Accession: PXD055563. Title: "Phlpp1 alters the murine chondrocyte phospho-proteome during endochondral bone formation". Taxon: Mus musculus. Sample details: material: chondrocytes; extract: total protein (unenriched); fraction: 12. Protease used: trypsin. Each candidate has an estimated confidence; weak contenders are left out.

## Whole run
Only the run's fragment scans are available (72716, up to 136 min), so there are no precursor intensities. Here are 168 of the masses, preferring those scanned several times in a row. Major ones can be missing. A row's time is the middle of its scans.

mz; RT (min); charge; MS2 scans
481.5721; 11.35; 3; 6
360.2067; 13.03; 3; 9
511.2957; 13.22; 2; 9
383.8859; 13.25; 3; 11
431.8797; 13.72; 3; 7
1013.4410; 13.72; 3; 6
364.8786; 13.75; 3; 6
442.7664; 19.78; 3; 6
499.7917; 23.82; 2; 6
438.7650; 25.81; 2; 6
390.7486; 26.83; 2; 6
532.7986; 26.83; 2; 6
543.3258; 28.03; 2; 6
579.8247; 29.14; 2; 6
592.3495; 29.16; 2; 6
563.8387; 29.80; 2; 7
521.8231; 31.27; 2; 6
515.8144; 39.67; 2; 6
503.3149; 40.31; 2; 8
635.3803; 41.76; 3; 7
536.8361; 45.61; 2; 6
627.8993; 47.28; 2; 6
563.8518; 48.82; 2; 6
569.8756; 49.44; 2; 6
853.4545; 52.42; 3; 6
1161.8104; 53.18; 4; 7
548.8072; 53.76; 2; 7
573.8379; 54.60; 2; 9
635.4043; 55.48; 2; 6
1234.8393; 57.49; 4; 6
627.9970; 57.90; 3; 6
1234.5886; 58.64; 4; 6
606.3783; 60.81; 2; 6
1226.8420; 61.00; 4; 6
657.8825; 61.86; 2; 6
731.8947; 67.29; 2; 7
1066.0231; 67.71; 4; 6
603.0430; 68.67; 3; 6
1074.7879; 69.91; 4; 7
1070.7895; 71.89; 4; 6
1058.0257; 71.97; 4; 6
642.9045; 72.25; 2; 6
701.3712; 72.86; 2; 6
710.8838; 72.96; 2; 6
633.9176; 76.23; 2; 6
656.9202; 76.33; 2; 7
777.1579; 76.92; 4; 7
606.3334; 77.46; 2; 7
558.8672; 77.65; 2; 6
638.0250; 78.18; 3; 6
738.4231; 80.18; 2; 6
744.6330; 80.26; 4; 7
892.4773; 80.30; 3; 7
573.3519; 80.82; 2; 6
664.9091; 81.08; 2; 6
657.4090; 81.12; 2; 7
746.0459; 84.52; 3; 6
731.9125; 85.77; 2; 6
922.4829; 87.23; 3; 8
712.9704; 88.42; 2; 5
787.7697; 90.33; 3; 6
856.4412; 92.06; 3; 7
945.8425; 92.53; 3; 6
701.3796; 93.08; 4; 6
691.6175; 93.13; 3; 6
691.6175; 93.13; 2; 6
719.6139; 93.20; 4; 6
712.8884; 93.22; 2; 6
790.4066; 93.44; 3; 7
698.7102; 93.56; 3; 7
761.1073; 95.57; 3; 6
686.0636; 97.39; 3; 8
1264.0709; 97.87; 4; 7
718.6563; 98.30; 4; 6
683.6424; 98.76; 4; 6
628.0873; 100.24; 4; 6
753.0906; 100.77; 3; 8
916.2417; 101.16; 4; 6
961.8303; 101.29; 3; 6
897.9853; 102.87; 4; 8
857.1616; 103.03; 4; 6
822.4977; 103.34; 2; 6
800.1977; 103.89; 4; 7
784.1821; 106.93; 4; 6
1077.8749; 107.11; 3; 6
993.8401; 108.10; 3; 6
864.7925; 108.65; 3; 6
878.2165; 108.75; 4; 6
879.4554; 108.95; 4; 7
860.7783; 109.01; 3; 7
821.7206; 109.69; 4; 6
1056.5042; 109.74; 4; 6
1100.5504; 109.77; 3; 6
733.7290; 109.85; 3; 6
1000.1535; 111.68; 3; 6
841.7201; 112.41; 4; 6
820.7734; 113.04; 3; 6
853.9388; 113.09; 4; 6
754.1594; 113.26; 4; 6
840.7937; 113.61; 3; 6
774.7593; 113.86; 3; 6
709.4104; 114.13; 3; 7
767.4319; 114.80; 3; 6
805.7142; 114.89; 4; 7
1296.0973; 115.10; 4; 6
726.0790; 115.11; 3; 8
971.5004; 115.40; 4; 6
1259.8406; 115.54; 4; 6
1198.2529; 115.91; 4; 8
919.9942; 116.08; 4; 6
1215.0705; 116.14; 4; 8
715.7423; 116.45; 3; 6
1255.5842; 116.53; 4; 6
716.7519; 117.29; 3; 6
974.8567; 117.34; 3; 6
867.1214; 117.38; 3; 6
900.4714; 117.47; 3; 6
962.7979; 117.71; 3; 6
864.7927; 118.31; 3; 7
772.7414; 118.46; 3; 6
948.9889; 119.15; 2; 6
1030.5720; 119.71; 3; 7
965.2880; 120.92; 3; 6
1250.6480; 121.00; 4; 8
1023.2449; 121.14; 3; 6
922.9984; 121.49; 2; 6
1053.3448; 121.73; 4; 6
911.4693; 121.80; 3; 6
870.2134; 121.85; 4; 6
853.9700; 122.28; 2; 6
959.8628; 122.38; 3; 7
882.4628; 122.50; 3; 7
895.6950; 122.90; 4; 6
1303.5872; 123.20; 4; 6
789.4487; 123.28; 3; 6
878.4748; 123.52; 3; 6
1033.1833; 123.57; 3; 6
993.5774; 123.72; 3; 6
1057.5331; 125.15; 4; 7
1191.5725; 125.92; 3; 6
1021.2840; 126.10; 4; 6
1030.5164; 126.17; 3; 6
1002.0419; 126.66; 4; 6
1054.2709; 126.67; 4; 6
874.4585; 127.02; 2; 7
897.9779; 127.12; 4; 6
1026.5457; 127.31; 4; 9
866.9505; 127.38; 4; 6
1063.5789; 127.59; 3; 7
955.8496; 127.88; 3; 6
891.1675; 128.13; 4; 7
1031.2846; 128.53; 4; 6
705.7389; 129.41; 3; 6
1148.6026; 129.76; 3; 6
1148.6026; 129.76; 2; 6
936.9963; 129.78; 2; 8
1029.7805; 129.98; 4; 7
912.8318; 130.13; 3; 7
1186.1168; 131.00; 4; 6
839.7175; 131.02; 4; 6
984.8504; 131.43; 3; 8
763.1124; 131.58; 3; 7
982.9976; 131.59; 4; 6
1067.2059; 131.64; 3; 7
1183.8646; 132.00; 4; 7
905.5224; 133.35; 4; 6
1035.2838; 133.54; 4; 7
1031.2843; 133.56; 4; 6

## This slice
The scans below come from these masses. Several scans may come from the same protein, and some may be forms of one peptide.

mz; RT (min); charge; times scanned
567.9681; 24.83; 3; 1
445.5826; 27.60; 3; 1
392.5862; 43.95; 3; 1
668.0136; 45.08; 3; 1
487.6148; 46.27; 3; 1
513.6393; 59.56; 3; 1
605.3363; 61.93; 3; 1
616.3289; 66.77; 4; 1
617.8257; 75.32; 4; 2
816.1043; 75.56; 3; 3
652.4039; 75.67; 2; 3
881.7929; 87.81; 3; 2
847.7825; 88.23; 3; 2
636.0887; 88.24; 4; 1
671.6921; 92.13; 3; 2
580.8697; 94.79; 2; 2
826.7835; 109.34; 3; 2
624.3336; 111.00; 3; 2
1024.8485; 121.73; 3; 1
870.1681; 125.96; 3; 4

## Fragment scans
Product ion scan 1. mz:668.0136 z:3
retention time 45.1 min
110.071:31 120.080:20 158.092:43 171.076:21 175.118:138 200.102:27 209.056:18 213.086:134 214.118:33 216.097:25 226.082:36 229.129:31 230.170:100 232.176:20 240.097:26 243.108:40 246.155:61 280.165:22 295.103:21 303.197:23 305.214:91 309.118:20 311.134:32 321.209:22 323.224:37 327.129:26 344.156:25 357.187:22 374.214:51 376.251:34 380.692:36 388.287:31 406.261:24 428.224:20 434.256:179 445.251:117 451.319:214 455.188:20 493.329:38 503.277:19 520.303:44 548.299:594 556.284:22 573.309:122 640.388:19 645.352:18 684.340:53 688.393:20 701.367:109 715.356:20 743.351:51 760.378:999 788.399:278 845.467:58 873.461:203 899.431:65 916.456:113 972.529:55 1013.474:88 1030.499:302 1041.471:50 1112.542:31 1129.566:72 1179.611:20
Candidate peptides:
  (tmtpro)-ENPDIVNQSQQAQAR (99%)
Peaks accounted for: b4 = 760.378, b2 = 548.299, y9 = 1030.499, y7 = 788.399, b5 = 873.461, b1 = 434.256, y1 = 175.118, internal-PD = 213.086, y5 = 573.309, y4 = 445.251, y8 = 916.456, y6 = 701.367, intact tag = 305.214, y9-NH3 = 1013.474, y10 = 1129.566, y8-NH3 = 899.431, y2 = 246.155, a5 = 845.467, b6 = 972.529, y6-NH3 = 684.340, y3 = 374.214, b4-NH3 = 743.351, a2 = 520.303, y1-NH3 = 158.092, internal-NQ = 243.108, internal-VN = 214.118, y10-NH3 = 1112.542, y2-NH3 = 229.129, internal-QA = 200.102, internal-NPD = 327.129, internal-QSQ = 344.156, internal-QS = 216.097, a1 = 406.261, y5-NH3 = 556.284, y3-NH3 = 357.187, y4-NH3 = 428.224, b3 = 645.352

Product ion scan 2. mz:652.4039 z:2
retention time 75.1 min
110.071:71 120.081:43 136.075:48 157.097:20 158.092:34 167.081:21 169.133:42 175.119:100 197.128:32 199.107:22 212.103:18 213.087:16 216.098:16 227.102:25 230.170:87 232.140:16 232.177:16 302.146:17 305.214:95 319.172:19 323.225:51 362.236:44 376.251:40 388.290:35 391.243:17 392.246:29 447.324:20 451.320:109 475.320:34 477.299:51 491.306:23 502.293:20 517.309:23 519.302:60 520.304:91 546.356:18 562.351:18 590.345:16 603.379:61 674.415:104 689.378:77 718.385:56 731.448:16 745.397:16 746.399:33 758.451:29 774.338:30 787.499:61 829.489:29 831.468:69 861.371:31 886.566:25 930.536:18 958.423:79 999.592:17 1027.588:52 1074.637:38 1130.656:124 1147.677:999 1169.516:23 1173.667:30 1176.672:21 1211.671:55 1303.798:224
Candidate peptides:
  (tmtpro)-GLAGAIVVSGR (99%)
Peaks accounted for: parent = 1303.798, b5 = 674.415, y1 = 175.119, intact tag = 305.214, b6 = 787.499, b4 = 603.379, b1 = 362.236, y1-NH3 = 158.092, b2 = 475.320, y9 = 829.489, y8 = 758.451, b7 = 886.566, y5 = 517.309, a2 = 447.324, y3 = 319.172, b3 = 546.356, y3-NH3 = 302.146, y2 = 232.140
Further peaks fit a co-eluting peptide: (tmtpro)-SQPEPSPVLSQLSQR/3 at m/z 653.03, with b2 = 520.304, y6 = 718.385, b4 = 746.399, y7 = 831.468, y8 = 930.536, y9 = 1027.588, y11 = 1211.671

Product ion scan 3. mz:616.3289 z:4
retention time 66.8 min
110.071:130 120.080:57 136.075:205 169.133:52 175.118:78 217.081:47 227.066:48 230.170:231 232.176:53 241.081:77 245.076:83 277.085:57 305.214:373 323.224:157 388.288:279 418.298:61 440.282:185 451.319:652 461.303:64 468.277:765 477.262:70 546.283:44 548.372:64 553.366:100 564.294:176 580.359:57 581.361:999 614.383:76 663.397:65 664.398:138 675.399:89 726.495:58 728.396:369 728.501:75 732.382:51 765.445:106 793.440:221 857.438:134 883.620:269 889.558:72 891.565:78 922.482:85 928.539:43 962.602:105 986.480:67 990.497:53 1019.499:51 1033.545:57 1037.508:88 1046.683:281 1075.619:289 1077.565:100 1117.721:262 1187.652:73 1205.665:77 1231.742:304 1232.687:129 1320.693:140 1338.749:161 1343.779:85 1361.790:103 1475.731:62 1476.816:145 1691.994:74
Candidate peptides:
  (tmtpro)-YLM(ox)EEDEDAYK(tmtpro)K(tmtpro) (99%)
Peaks accounted for: b2 = 581.361, b1 = 468.277, y1 = 451.319, intact tag = 305.214, b3 = 728.396, y3 = 1046.683, y2 = 883.620, y4 = 1117.721, b4-CH4SO = 793.440, immonium Y = 136.075, a1 = 440.282, y7 = 1476.816, b3-CH4SO = 664.398, b4 = 857.438, y6 = 1361.790, a2 = 553.366, b6-CH4SO = 1037.508, y6-H2O = 1343.779, b5-CH4SO = 922.482, internal-ED = 245.076, b5 = 986.480, internal-M(ox)E = 277.085, internal-ED-H2O = 227.066, internal-ED-CO = 217.081

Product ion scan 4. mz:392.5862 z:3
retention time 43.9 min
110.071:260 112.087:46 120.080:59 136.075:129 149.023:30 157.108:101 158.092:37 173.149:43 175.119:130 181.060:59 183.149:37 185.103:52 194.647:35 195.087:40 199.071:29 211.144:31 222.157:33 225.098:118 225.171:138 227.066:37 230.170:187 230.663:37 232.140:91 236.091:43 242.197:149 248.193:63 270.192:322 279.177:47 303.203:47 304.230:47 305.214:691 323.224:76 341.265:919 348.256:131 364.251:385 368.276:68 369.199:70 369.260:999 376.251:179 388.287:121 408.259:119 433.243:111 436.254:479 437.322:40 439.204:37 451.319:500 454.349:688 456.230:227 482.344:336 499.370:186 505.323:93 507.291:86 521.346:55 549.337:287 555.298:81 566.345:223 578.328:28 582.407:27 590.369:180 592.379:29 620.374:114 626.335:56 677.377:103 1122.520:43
Candidate peptides:
  RLVIQDK(tmtpro) (98%)
Peaks accounted for: b3 = 369.260, a3 = 341.265, intact tag = 305.214, a4 = 454.349, y1 = 451.319, b4 = 482.344, b2 = 270.192, y2 = 566.345, a2 = 242.197, y3-NH3 = 677.377, immonium R-NH3 = 112.087

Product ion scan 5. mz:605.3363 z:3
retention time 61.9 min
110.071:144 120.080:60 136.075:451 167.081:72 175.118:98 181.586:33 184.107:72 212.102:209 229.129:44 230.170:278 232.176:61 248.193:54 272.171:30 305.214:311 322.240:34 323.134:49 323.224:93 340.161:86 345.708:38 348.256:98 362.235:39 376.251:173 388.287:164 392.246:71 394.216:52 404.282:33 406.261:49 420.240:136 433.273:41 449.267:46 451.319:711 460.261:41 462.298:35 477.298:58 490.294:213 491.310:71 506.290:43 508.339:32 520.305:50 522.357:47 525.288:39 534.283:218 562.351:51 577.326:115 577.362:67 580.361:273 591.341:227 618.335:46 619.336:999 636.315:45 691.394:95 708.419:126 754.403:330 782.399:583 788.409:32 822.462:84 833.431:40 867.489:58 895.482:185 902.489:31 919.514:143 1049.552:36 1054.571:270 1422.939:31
Candidate peptides:
  (tmtpro)-ANEYLPNQEK(tmtpro) (99%)
Peaks accounted for: b3 = 619.336, y1 = 451.319, b4 = 782.399, immonium Y = 136.075, a4 = 754.403, intact tag = 305.214, y2 = 580.361, a3 = 591.341, b2 = 490.294, internal-PN = 212.102, b5 = 895.482, b1 = 376.251, y5 = 919.514, y3 = 708.419, a1 = 348.256, y3-NH3 = 691.394, internal-PNQ = 340.161, y4 = 822.462, internal-PN-CO = 184.107, a5 = 867.489, y2-H2O = 562.351, y5^2+ = 460.261, y3-H2O^2+ = 345.708, a2 = 462.298, y5-NH3 = 902.489

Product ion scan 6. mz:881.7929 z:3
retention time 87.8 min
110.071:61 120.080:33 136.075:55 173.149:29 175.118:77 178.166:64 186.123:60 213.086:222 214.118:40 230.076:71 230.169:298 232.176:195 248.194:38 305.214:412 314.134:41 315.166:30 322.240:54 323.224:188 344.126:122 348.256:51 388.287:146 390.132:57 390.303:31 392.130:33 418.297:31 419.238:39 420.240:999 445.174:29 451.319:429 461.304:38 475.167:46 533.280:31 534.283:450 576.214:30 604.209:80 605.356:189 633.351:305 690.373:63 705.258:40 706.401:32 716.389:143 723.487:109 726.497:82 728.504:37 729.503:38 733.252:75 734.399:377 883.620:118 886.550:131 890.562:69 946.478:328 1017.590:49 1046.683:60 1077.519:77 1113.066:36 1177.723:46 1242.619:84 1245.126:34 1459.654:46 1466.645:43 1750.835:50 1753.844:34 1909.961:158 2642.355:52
Candidate peptides:
  (tmtpro)-N(deam)NVTPDMMEEMYK(tmtpro)K(tmtpro) (95%)
Peaks accounted for: b1 = 420.240, b2 = 534.283, y1 = 451.319, intact tag = 305.214, b4 = 734.399, b6 = 946.478, b3 = 633.351, internal-PD = 213.086, a3 = 605.356, y10 = 1909.961, b4-H2O = 716.389, internal-PDM = 344.126, y2 = 883.620, internal-PDMME = 604.209, b7 = 1077.519, internal-PDMMEE = 733.252, internal-NV-CO = 186.123, y3 = 1046.683, internal-MEE = 390.132, immonium Y = 136.075, internal-PDMM = 475.167, y4 = 1177.723, b10 = 1466.645, internal-TPD = 314.134, internal-NV = 214.118, internal-MME = 392.130, a4 = 706.401, internal-NVT = 315.166, internal-TPDM = 445.174

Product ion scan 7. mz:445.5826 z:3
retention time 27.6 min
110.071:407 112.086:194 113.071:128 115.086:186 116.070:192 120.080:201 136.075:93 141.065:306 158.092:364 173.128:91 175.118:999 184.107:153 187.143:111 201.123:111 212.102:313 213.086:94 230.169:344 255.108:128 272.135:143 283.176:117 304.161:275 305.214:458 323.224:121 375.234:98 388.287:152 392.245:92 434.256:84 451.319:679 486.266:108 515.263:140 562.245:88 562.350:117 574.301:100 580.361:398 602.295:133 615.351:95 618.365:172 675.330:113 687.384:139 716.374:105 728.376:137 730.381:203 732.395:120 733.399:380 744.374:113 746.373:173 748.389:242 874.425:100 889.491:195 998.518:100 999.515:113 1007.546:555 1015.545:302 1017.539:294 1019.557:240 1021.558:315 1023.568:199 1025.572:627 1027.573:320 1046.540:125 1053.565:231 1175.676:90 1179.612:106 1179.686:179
Candidate peptides:
  (tmtpro)-RQALEEER (90%)
Peaks accounted for: y1 = 175.118, intact tag = 305.214, y1-NH3 = 158.092, y2 = 304.161, immonium R-NH3 = 112.086, y6 = 746.373, y5 = 675.330, y7 = 874.425, y4 = 562.245

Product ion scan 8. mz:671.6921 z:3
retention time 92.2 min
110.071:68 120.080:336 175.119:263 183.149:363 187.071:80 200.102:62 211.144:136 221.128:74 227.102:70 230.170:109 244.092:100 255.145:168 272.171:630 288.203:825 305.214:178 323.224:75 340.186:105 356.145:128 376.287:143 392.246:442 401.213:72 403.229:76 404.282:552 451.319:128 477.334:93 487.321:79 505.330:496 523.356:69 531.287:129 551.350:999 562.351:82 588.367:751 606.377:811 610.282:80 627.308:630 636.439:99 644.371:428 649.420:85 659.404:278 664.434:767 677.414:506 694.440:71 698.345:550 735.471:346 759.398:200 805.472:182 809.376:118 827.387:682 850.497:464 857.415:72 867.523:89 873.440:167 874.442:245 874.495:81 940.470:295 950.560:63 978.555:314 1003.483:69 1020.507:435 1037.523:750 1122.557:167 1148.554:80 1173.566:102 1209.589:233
Candidate peptides:
  (tmtpro)-SITAQSTFNDLQDLR (99%)
Peaks accounted for: y2 = 288.203, b3 = 606.377, b3-H2O = 588.367, b4 = 677.414, b2 = 505.330, b1 = 392.246, y8 = 1020.507, y5 = 644.371, immonium F = 120.080, b4-H2O = 659.404, y1 = 175.119, y6 = 759.398, b5 = 805.472, intact tag = 305.214, y7 = 873.440, y4 = 531.287, a2 = 477.334, a4 = 649.420, b6-H2O = 874.495, b2-H2O = 487.321, y3 = 403.229, y8-NH3 = 1003.483

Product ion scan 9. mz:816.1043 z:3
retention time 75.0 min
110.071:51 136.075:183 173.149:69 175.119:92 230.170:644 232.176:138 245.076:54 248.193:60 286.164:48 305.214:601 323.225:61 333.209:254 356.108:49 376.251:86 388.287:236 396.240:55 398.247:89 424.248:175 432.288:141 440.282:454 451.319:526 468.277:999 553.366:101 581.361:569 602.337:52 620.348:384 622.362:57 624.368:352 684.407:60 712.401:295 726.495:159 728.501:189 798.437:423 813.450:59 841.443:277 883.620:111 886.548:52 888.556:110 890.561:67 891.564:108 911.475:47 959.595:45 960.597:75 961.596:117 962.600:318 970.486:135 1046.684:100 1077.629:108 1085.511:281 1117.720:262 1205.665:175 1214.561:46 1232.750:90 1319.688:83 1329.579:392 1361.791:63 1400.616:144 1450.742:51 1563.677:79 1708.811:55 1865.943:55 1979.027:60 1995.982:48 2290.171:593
Against scan 3, the neutral mass is about 16.00 Da lighter. The peaks in common include that scan's b1, b2, y1, y2, y3, y4 and y6. Shifted by that mass: scan 3's b3 to 712.401, b4 to 841.443, b5 to 970.486.
Candidate peptides:
  (tmtpro)-YLMEEDEDAYK(tmtpro)K(tmtpro) (99%)
Peaks accounted for: b1 = 468.277, intact tag = 305.214, b2 = 581.361, y1 = 451.319, a1 = 440.282, b8 = 1329.579, b3 = 712.401, b6 = 1085.511, b4 = 841.443, y4 = 1117.720, immonium Y = 136.075, b9 = 1400.616, b5 = 970.486, y2 = 883.620, a2 = 553.366, y3 = 1046.684, y5 = 1232.750, b10 = 1563.677, y6 = 1361.791, a3 = 684.407, y11 = 1979.027, a4 = 813.450, y10 = 1865.943, internal-ED = 245.076, b11 = 1995.982, b7 = 1214.561

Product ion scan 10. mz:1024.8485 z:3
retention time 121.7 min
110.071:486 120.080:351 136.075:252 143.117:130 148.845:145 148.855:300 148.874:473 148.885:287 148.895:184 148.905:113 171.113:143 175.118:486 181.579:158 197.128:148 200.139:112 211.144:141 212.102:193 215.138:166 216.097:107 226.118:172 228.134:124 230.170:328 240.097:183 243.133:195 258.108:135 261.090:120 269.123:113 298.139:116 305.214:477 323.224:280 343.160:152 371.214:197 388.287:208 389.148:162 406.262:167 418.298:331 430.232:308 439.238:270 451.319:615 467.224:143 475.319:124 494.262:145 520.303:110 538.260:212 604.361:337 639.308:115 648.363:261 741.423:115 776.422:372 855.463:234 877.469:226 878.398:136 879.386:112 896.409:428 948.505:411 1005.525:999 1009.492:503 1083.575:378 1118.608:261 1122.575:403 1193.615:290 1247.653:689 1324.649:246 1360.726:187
Candidate peptides:
  (tmtpro)-TNQQTAGLEIMEQMALLQETAYER (99%)
Peaks accounted for: b7 = 1005.525, b9 = 1247.653, y8 = 1009.492, y1 = 175.118, intact tag = 305.214, y7 = 896.409, b6 = 948.505, y9 = 1122.575, b4 = 776.422, y10 = 1193.615, b3 = 648.363, b8 = 1118.608, immonium Y = 136.075, y11 = 1324.649, b5 = 877.469, y4 = 538.260, internal-LE = 243.133, b10 = 1360.726, internal-EQ-H2O = 240.097, b1 = 406.262, internal-LE-CO = 215.138, internal-MEQ = 389.148, y3 = 467.224, internal-GL = 171.113, y7-H2O = 878.398, internal-EQ = 258.108, internal-GL-CO = 143.117, internal-ME = 261.090, y5 = 639.308, y7-NH3 = 879.386, b2 = 520.303

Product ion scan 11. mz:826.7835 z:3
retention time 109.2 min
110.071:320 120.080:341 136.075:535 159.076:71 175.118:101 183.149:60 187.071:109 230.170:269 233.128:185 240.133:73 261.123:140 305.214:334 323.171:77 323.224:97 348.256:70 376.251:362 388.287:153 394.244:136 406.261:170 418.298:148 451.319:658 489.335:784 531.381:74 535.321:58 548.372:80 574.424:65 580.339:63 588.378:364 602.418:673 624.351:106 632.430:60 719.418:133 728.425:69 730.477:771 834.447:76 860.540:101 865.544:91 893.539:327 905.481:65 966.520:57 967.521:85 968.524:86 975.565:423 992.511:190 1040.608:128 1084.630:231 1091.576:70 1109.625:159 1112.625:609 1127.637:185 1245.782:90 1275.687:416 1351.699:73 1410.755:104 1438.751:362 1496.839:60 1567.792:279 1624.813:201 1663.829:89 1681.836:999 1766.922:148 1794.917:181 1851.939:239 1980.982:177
Candidate peptides:
  (tmtpro)-ALIQYFSPYVSADMHK(tmtpro) (99%)
Peaks accounted for: b2 = 489.335, b4 = 730.477, b3 = 602.418, y1 = 451.319, immonium Y = 136.075, y2 = 588.378, b1 = 376.251, immonium F = 120.080, intact tag = 305.214, b5 = 893.539, immonium H = 110.071, y11-H2O = 1567.792, y6 = 992.511, internal-PY-CO = 233.128, b7 = 1127.637, b7-H2O = 1109.625, internal-PY = 261.123, y3 = 719.418, b6 = 1040.608, internal-AD = 187.071, a5 = 865.544, y4 = 834.447, y9 = 1351.699, internal-SA = 159.076, y7 = 1091.576, a1 = 348.256, a3 = 574.424, y5 = 905.481

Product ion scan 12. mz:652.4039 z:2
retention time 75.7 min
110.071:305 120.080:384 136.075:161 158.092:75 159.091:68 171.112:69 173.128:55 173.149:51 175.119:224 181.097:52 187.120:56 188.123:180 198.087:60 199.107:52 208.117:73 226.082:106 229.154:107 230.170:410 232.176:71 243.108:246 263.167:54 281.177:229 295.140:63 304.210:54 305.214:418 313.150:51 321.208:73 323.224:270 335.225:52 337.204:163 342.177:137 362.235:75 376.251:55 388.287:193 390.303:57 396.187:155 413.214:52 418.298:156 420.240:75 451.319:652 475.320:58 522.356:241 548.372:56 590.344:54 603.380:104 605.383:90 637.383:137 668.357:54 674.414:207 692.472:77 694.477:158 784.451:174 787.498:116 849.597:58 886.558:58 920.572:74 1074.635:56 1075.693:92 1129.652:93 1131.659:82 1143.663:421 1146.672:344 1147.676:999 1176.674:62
Same precursor as scan 2. Recurring here: that scan's b1, b2, b4, b5, b6, b7 and y1.
Candidate peptides:
  (tmtpro)-GLAGAIVVSGR (90%)
Peaks accounted for: intact tag = 305.214, y1 = 175.119, b5 = 674.414, b6 = 787.498, b4 = 603.380, b1 = 362.235, y1-NH3 = 158.092, b2 = 475.320, b7 = 886.558

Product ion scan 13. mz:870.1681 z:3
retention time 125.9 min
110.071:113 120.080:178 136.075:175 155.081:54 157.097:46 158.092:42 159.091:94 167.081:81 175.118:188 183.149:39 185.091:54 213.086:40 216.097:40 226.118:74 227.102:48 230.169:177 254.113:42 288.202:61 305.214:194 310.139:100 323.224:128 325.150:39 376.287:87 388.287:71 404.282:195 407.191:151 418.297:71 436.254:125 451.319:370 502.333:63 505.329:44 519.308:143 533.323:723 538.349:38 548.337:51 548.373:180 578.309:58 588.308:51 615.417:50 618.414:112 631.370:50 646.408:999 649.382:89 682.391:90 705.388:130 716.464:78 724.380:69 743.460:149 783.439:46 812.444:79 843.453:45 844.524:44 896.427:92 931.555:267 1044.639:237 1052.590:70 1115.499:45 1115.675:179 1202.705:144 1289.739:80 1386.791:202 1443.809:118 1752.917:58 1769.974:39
Candidate peptides:
  (tmtpro)-VELPPPDLGPSSALSQTLTLLR (99%)
Peaks accounted for: b3 = 646.408, b2 = 533.323, y8 = 931.555, y9 = 1044.639, y13 = 1386.791, b1 = 404.282, intact tag = 305.214, y1 = 175.118, y10 = 1115.675, internal-PPPD = 407.191, b4 = 743.460, y11 = 1202.705, y14 = 1443.809, a3 = 618.414, internal-PPD = 310.139, a1 = 376.287, internal-PS-H2O = 167.081, y12 = 1289.739, y6 = 716.464, b7 = 1052.590, y4 = 502.333, y2 = 288.202, internal-GP = 155.081, internal-PS = 185.091, y5 = 615.417, internal-PS-CO = 157.097, a2 = 505.329, y7 = 844.524, y1-NH3 = 158.092, internal-SQ = 216.097, internal-PD = 213.086

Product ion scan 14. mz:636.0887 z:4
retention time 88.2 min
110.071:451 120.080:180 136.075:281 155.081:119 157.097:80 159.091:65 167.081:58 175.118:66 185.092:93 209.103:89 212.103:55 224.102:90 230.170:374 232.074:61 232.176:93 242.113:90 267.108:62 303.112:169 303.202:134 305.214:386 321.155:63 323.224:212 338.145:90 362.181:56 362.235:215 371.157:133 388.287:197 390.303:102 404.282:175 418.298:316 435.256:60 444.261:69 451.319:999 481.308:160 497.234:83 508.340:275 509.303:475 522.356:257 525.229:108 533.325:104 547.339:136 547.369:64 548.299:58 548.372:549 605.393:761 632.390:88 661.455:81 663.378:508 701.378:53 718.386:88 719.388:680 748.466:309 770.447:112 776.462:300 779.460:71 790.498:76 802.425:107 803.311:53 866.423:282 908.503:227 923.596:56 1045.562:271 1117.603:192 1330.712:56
Candidate peptides:
  (tmtpro)-IEGDM(ox)IVC(cam)AAYAHELPK(tmtpro) (99%)
Peaks accounted for: y1 = 451.319, b4 = 719.388, y2 = 548.372, immonium H = 110.071, intact tag = 305.214, b1 = 418.298, b5 = 866.423, immonium Y = 136.075, internal-C(cam)AA = 303.112, b2 = 547.339, b5-CH4SO = 802.425, a1 = 390.303, internal-AHE = 338.145, y3 = 661.455, y4 = 790.498, b4-H2O = 701.378

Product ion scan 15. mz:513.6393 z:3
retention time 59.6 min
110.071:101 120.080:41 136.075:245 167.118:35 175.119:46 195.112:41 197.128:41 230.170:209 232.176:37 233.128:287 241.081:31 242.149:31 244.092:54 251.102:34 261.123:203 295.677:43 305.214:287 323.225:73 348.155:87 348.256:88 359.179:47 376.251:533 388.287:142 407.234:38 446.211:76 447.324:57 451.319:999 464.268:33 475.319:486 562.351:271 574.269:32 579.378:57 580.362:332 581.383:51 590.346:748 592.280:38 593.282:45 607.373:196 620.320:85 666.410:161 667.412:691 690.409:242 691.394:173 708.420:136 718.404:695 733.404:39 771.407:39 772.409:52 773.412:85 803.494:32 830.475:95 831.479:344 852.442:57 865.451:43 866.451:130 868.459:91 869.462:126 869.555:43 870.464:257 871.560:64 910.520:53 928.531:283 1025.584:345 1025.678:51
Candidate peptides:
  (tmtpro)-AVDQLQEK(tmtpro) (99%)
Peaks accounted for: y1 = 451.319, b3 = 590.346, b4 = 718.404, b1 = 376.251, b2 = 475.319, y2 = 580.362, intact tag = 305.214, a3 = 562.351, y3-H2O = 690.409, y3-NH3 = 691.394, y3 = 708.420, a1 = 348.256, a2 = 447.324, internal-DQ = 244.092, y4-H2O = 803.494, internal-QL = 242.149

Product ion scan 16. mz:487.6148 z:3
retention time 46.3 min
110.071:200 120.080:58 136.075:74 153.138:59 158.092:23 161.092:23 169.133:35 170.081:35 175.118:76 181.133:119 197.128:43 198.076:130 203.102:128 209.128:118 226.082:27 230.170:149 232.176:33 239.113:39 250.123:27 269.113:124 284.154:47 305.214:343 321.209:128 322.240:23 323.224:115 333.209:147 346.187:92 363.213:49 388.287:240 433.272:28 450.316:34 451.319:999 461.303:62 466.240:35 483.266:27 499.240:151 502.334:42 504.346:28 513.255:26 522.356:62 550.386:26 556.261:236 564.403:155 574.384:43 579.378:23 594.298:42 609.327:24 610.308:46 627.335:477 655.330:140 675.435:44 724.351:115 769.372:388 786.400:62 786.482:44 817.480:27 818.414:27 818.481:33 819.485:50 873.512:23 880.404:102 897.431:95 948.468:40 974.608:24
Candidate peptides: no confident match

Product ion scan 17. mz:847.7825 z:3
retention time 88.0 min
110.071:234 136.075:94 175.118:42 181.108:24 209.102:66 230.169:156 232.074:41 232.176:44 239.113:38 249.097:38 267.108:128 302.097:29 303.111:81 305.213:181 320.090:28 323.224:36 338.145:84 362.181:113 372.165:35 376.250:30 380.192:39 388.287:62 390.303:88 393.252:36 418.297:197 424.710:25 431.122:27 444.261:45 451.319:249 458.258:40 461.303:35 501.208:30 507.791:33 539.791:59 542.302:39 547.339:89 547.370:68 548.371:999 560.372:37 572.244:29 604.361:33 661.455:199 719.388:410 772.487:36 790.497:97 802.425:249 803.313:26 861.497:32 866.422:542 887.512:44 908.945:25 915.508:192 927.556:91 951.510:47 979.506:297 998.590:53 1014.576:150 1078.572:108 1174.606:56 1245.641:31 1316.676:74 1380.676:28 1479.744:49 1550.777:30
Same neutral mass as scan 14, in a different charge state and at about the same time. Shared peaks include that scan's b1, b2, b4, b5, y1, y2, y3 and y4.
Candidate peptides:
  (tmtpro)-IEGDM(ox)IVC(cam)AAYAHELPK(tmtpro) (99%)
Peaks accounted for: y2 = 548.371, b5 = 866.422, b4 = 719.388, b6 = 979.506, y1 = 451.319, b5-CH4SO = 802.425, immonium H = 110.071, y3 = 661.455, b1 = 418.297, b6-CH4SO = 915.508, intact tag = 305.213, b7-CH4SO = 1014.576, internal-HE = 267.108, internal-HEL-H2O = 362.181, b7 = 1078.572, y4 = 790.497, immonium Y = 136.075, y5 = 927.556, b2 = 547.339, a1 = 390.303, internal-AHE = 338.145, internal-C(cam)AA = 303.111, b10-CH4SO = 1316.676, internal-AH = 209.102, b8-CH4SO = 1174.606, y6 = 998.590, b11-CH4SO = 1479.744, a6 = 951.510, internal-C(cam)A = 232.074, internal-HEL = 380.192, internal-HE-CO = 239.113, internal-HE-H2O = 249.097, y4-H2O = 772.487, internal-YAH = 372.165, b3 = 604.361, b9-CH4SO = 1245.641, b12-CH4SO = 1550.777, internal-YAHE = 501.208, internal-EGD = 302.097, b10 = 1380.676, internal-GDM(ox) = 320.090, internal-AH-CO = 181.108

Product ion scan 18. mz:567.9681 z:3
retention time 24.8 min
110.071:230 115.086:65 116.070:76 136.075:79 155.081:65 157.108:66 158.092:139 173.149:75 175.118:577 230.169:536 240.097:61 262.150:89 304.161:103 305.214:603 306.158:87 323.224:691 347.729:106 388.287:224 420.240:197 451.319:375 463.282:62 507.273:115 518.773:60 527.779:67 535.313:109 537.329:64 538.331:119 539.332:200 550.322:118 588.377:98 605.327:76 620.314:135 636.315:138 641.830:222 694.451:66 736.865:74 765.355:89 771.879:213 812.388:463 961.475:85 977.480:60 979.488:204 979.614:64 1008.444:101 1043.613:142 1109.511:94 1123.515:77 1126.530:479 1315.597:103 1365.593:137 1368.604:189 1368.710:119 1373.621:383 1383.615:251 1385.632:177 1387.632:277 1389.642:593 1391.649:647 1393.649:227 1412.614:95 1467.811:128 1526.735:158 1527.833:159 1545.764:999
Candidate peptides:
  (tmtpro)-DSEEQDK(tmtpro)SR (90%)
Peaks accounted for: intact tag = 305.214, y1 = 175.118, y8^2+ = 641.830, b1 = 420.240, y1-NH3 = 158.092, b3 = 636.315, b2 = 507.273, y3^2+ = 347.729, b6 = 1008.444, b4 = 765.355, y2 = 262.150, y1-H2O = 157.108, y3 = 694.451

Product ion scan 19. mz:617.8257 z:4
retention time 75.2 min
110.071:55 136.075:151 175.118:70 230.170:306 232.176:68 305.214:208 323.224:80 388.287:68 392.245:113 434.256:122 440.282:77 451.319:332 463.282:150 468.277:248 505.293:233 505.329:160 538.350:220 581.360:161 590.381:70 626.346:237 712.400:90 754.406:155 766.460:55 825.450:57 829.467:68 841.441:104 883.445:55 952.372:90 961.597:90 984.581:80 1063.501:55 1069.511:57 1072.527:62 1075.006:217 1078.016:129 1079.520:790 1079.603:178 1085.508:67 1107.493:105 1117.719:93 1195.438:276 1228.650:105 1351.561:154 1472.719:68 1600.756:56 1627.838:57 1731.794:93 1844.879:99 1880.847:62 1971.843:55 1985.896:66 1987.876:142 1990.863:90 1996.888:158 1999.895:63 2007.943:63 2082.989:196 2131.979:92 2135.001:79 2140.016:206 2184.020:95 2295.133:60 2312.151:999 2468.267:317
Against scan 9, this peptide measures about 21.98 Da heavier. Recurring here: scan 9's b1, b2, b3, b4, y1 and y4. Moved by the same mass: scan 9's b6 to 1107.493, b8 to 1351.561.
Candidate peptides:
  (tmtpro)-YLMEEDEDAYK(tmtpro)K(tmtpro) with a sodium ion in place of a proton (+21.982 Da); the site is not settled (90%)
Peaks accounted for: y1 = 451.319, parent = 2468.267, b1 = 468.277, intact tag = 305.214, b2 = 581.360, b8 = 1351.561, immonium Y = 136.075, b6 = 1107.493, b4 = 841.441, y4 = 1117.719, b3 = 712.400, a1 = 440.282, y8 = 1627.838

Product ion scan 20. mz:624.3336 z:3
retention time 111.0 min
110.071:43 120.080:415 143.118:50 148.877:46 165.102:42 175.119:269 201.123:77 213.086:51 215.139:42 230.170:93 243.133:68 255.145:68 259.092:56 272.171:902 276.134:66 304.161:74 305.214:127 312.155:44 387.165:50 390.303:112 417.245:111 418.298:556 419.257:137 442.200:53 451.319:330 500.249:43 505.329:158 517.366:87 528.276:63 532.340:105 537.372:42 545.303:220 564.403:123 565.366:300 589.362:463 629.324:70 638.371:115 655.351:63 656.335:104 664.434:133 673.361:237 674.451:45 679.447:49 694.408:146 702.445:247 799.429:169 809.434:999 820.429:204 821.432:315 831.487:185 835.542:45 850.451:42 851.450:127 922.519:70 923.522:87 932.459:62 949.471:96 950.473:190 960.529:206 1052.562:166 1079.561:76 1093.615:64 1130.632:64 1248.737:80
Candidate peptides:
  (tmtpro)-LFEDLEFQQLER (99%)
Peaks accounted for: b4 = 809.434, b1 = 418.298, immonium F = 120.080, b2 = 565.366, y1 = 175.119, y5 = 673.361, y4 = 545.303, y6 = 820.429, b3 = 694.408, intact tag = 305.214, a1 = 390.303, y3 = 417.245, y5-NH3 = 656.335, y7 = 949.471, y2 = 304.161, b5 = 922.519, internal-LE = 243.133, internal-FQ = 276.134, y5-H2O = 655.351, y4-NH3 = 528.276, a2 = 537.372, internal-LE-CO = 215.139

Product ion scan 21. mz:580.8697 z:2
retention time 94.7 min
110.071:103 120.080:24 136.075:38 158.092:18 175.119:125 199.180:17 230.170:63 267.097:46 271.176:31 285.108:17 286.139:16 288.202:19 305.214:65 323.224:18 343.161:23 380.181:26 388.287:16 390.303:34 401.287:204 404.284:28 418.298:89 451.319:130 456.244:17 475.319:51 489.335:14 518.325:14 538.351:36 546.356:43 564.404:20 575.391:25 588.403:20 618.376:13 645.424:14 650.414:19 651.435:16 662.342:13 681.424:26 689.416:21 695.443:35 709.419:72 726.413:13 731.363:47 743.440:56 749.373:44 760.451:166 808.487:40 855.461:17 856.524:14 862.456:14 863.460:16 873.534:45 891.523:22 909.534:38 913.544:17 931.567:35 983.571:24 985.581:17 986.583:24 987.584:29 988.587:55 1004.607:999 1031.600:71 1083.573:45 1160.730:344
Candidate peptides:
  (tmtpro)-IGIGDIIR (99%)
Peaks accounted for: parent = 1160.730, y3 = 401.287, b5 = 760.451, y1 = 175.119, b1 = 418.298, intact tag = 305.214, y7 = 743.440, b2 = 475.319, b6 = 873.534, a1 = 390.303, y2-NH3 = 271.176, internal-GIGD = 343.161, b3 = 588.403, y2 = 288.202, y1-NH3 = 158.092, internal-IGD = 286.139, b4 = 645.424, y7-NH3 = 726.413

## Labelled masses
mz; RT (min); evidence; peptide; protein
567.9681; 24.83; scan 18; (tmtpro)-DSEEQDK(tmtpro)SR; Pole3
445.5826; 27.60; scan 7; (tmtpro)-RQALEEER; Phldb1
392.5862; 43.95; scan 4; RLVIQDK(tmtpro); Rpl5
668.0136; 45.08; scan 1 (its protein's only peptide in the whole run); (tmtpro)-ENPDIVNQSQQAQAR; Arih2 (rests on one peptide)
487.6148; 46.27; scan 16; no label; -
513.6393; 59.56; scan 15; (tmtpro)-AVDQLQEK(tmtpro); Phldb1
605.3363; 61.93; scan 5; (tmtpro)-ANEYLPNQEK(tmtpro); Farp2
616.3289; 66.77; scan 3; (tmtpro)-YLM(ox)EEDEDAYK(tmtpro)K(tmtpro); Rpl5
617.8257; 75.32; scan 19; (tmtpro)-YLMEEDEDAYK(tmtpro)K(tmtpro) and a sodium ion in place of a proton (+21.982 Da), position not fixed by the fragments; Rpl5
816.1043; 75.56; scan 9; (tmtpro)-YLMEEDEDAYK(tmtpro)K(tmtpro); Rpl5
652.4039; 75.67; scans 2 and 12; (tmtpro)-GLAGAIVVSGR; Phldb1
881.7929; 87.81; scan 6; (tmtpro)-N(deam)NVTPDMMEEMYK(tmtpro)K(tmtpro); Rpl5
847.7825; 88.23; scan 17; (tmtpro)-IEGDM(ox)IVC(cam)AAYAHELPK(tmtpro); Rpl5
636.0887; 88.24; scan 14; (tmtpro)-IEGDM(ox)IVC(cam)AAYAHELPK(tmtpro); Rpl5
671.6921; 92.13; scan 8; (tmtpro)-SITAQSTFNDLQDLR; Rap1a (or a close relative)
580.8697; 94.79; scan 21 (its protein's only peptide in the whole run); (tmtpro)-IGIGDIIR; Stn1 (rests on one peptide)
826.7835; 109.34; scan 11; (tmtpro)-ALIQYFSPYVSADMHK(tmtpro); Gps1
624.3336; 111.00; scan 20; (tmtpro)-LFEDLEFQQLER; Phldb1
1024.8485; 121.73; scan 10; (tmtpro)-TNQQTAGLEIMEQMALLQETAYER; Cog6
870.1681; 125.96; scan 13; (tmtpro)-VELPPPDLGPSSALSQTLTLLR; Cog6

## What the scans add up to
- Scans 2, 7, 12, 15 and 20: 4 peptides of Pleckstrin homology-like domain family B member 1 (Phldb1, Q6PDH0). These scans cover residues 658-668, 777-784, 809-820 and 1182-1189 of its 1371 residues.
- Scans 3, 4, 6, 9, 14, 17 and 19: 4 peptides of Large ribosomal subunit protein uL18 (Rpl5, P47962). These scans cover residues 35-41, 69-85, 210-221 and 229-242 of its 297 residues.
- Scans 10 and 13: 2 peptides of Conserved oligomeric Golgi complex subunit 6 (Cog6, Q8R3I3). These scans cover residues 202-225 and 429-450 of its 657 residues.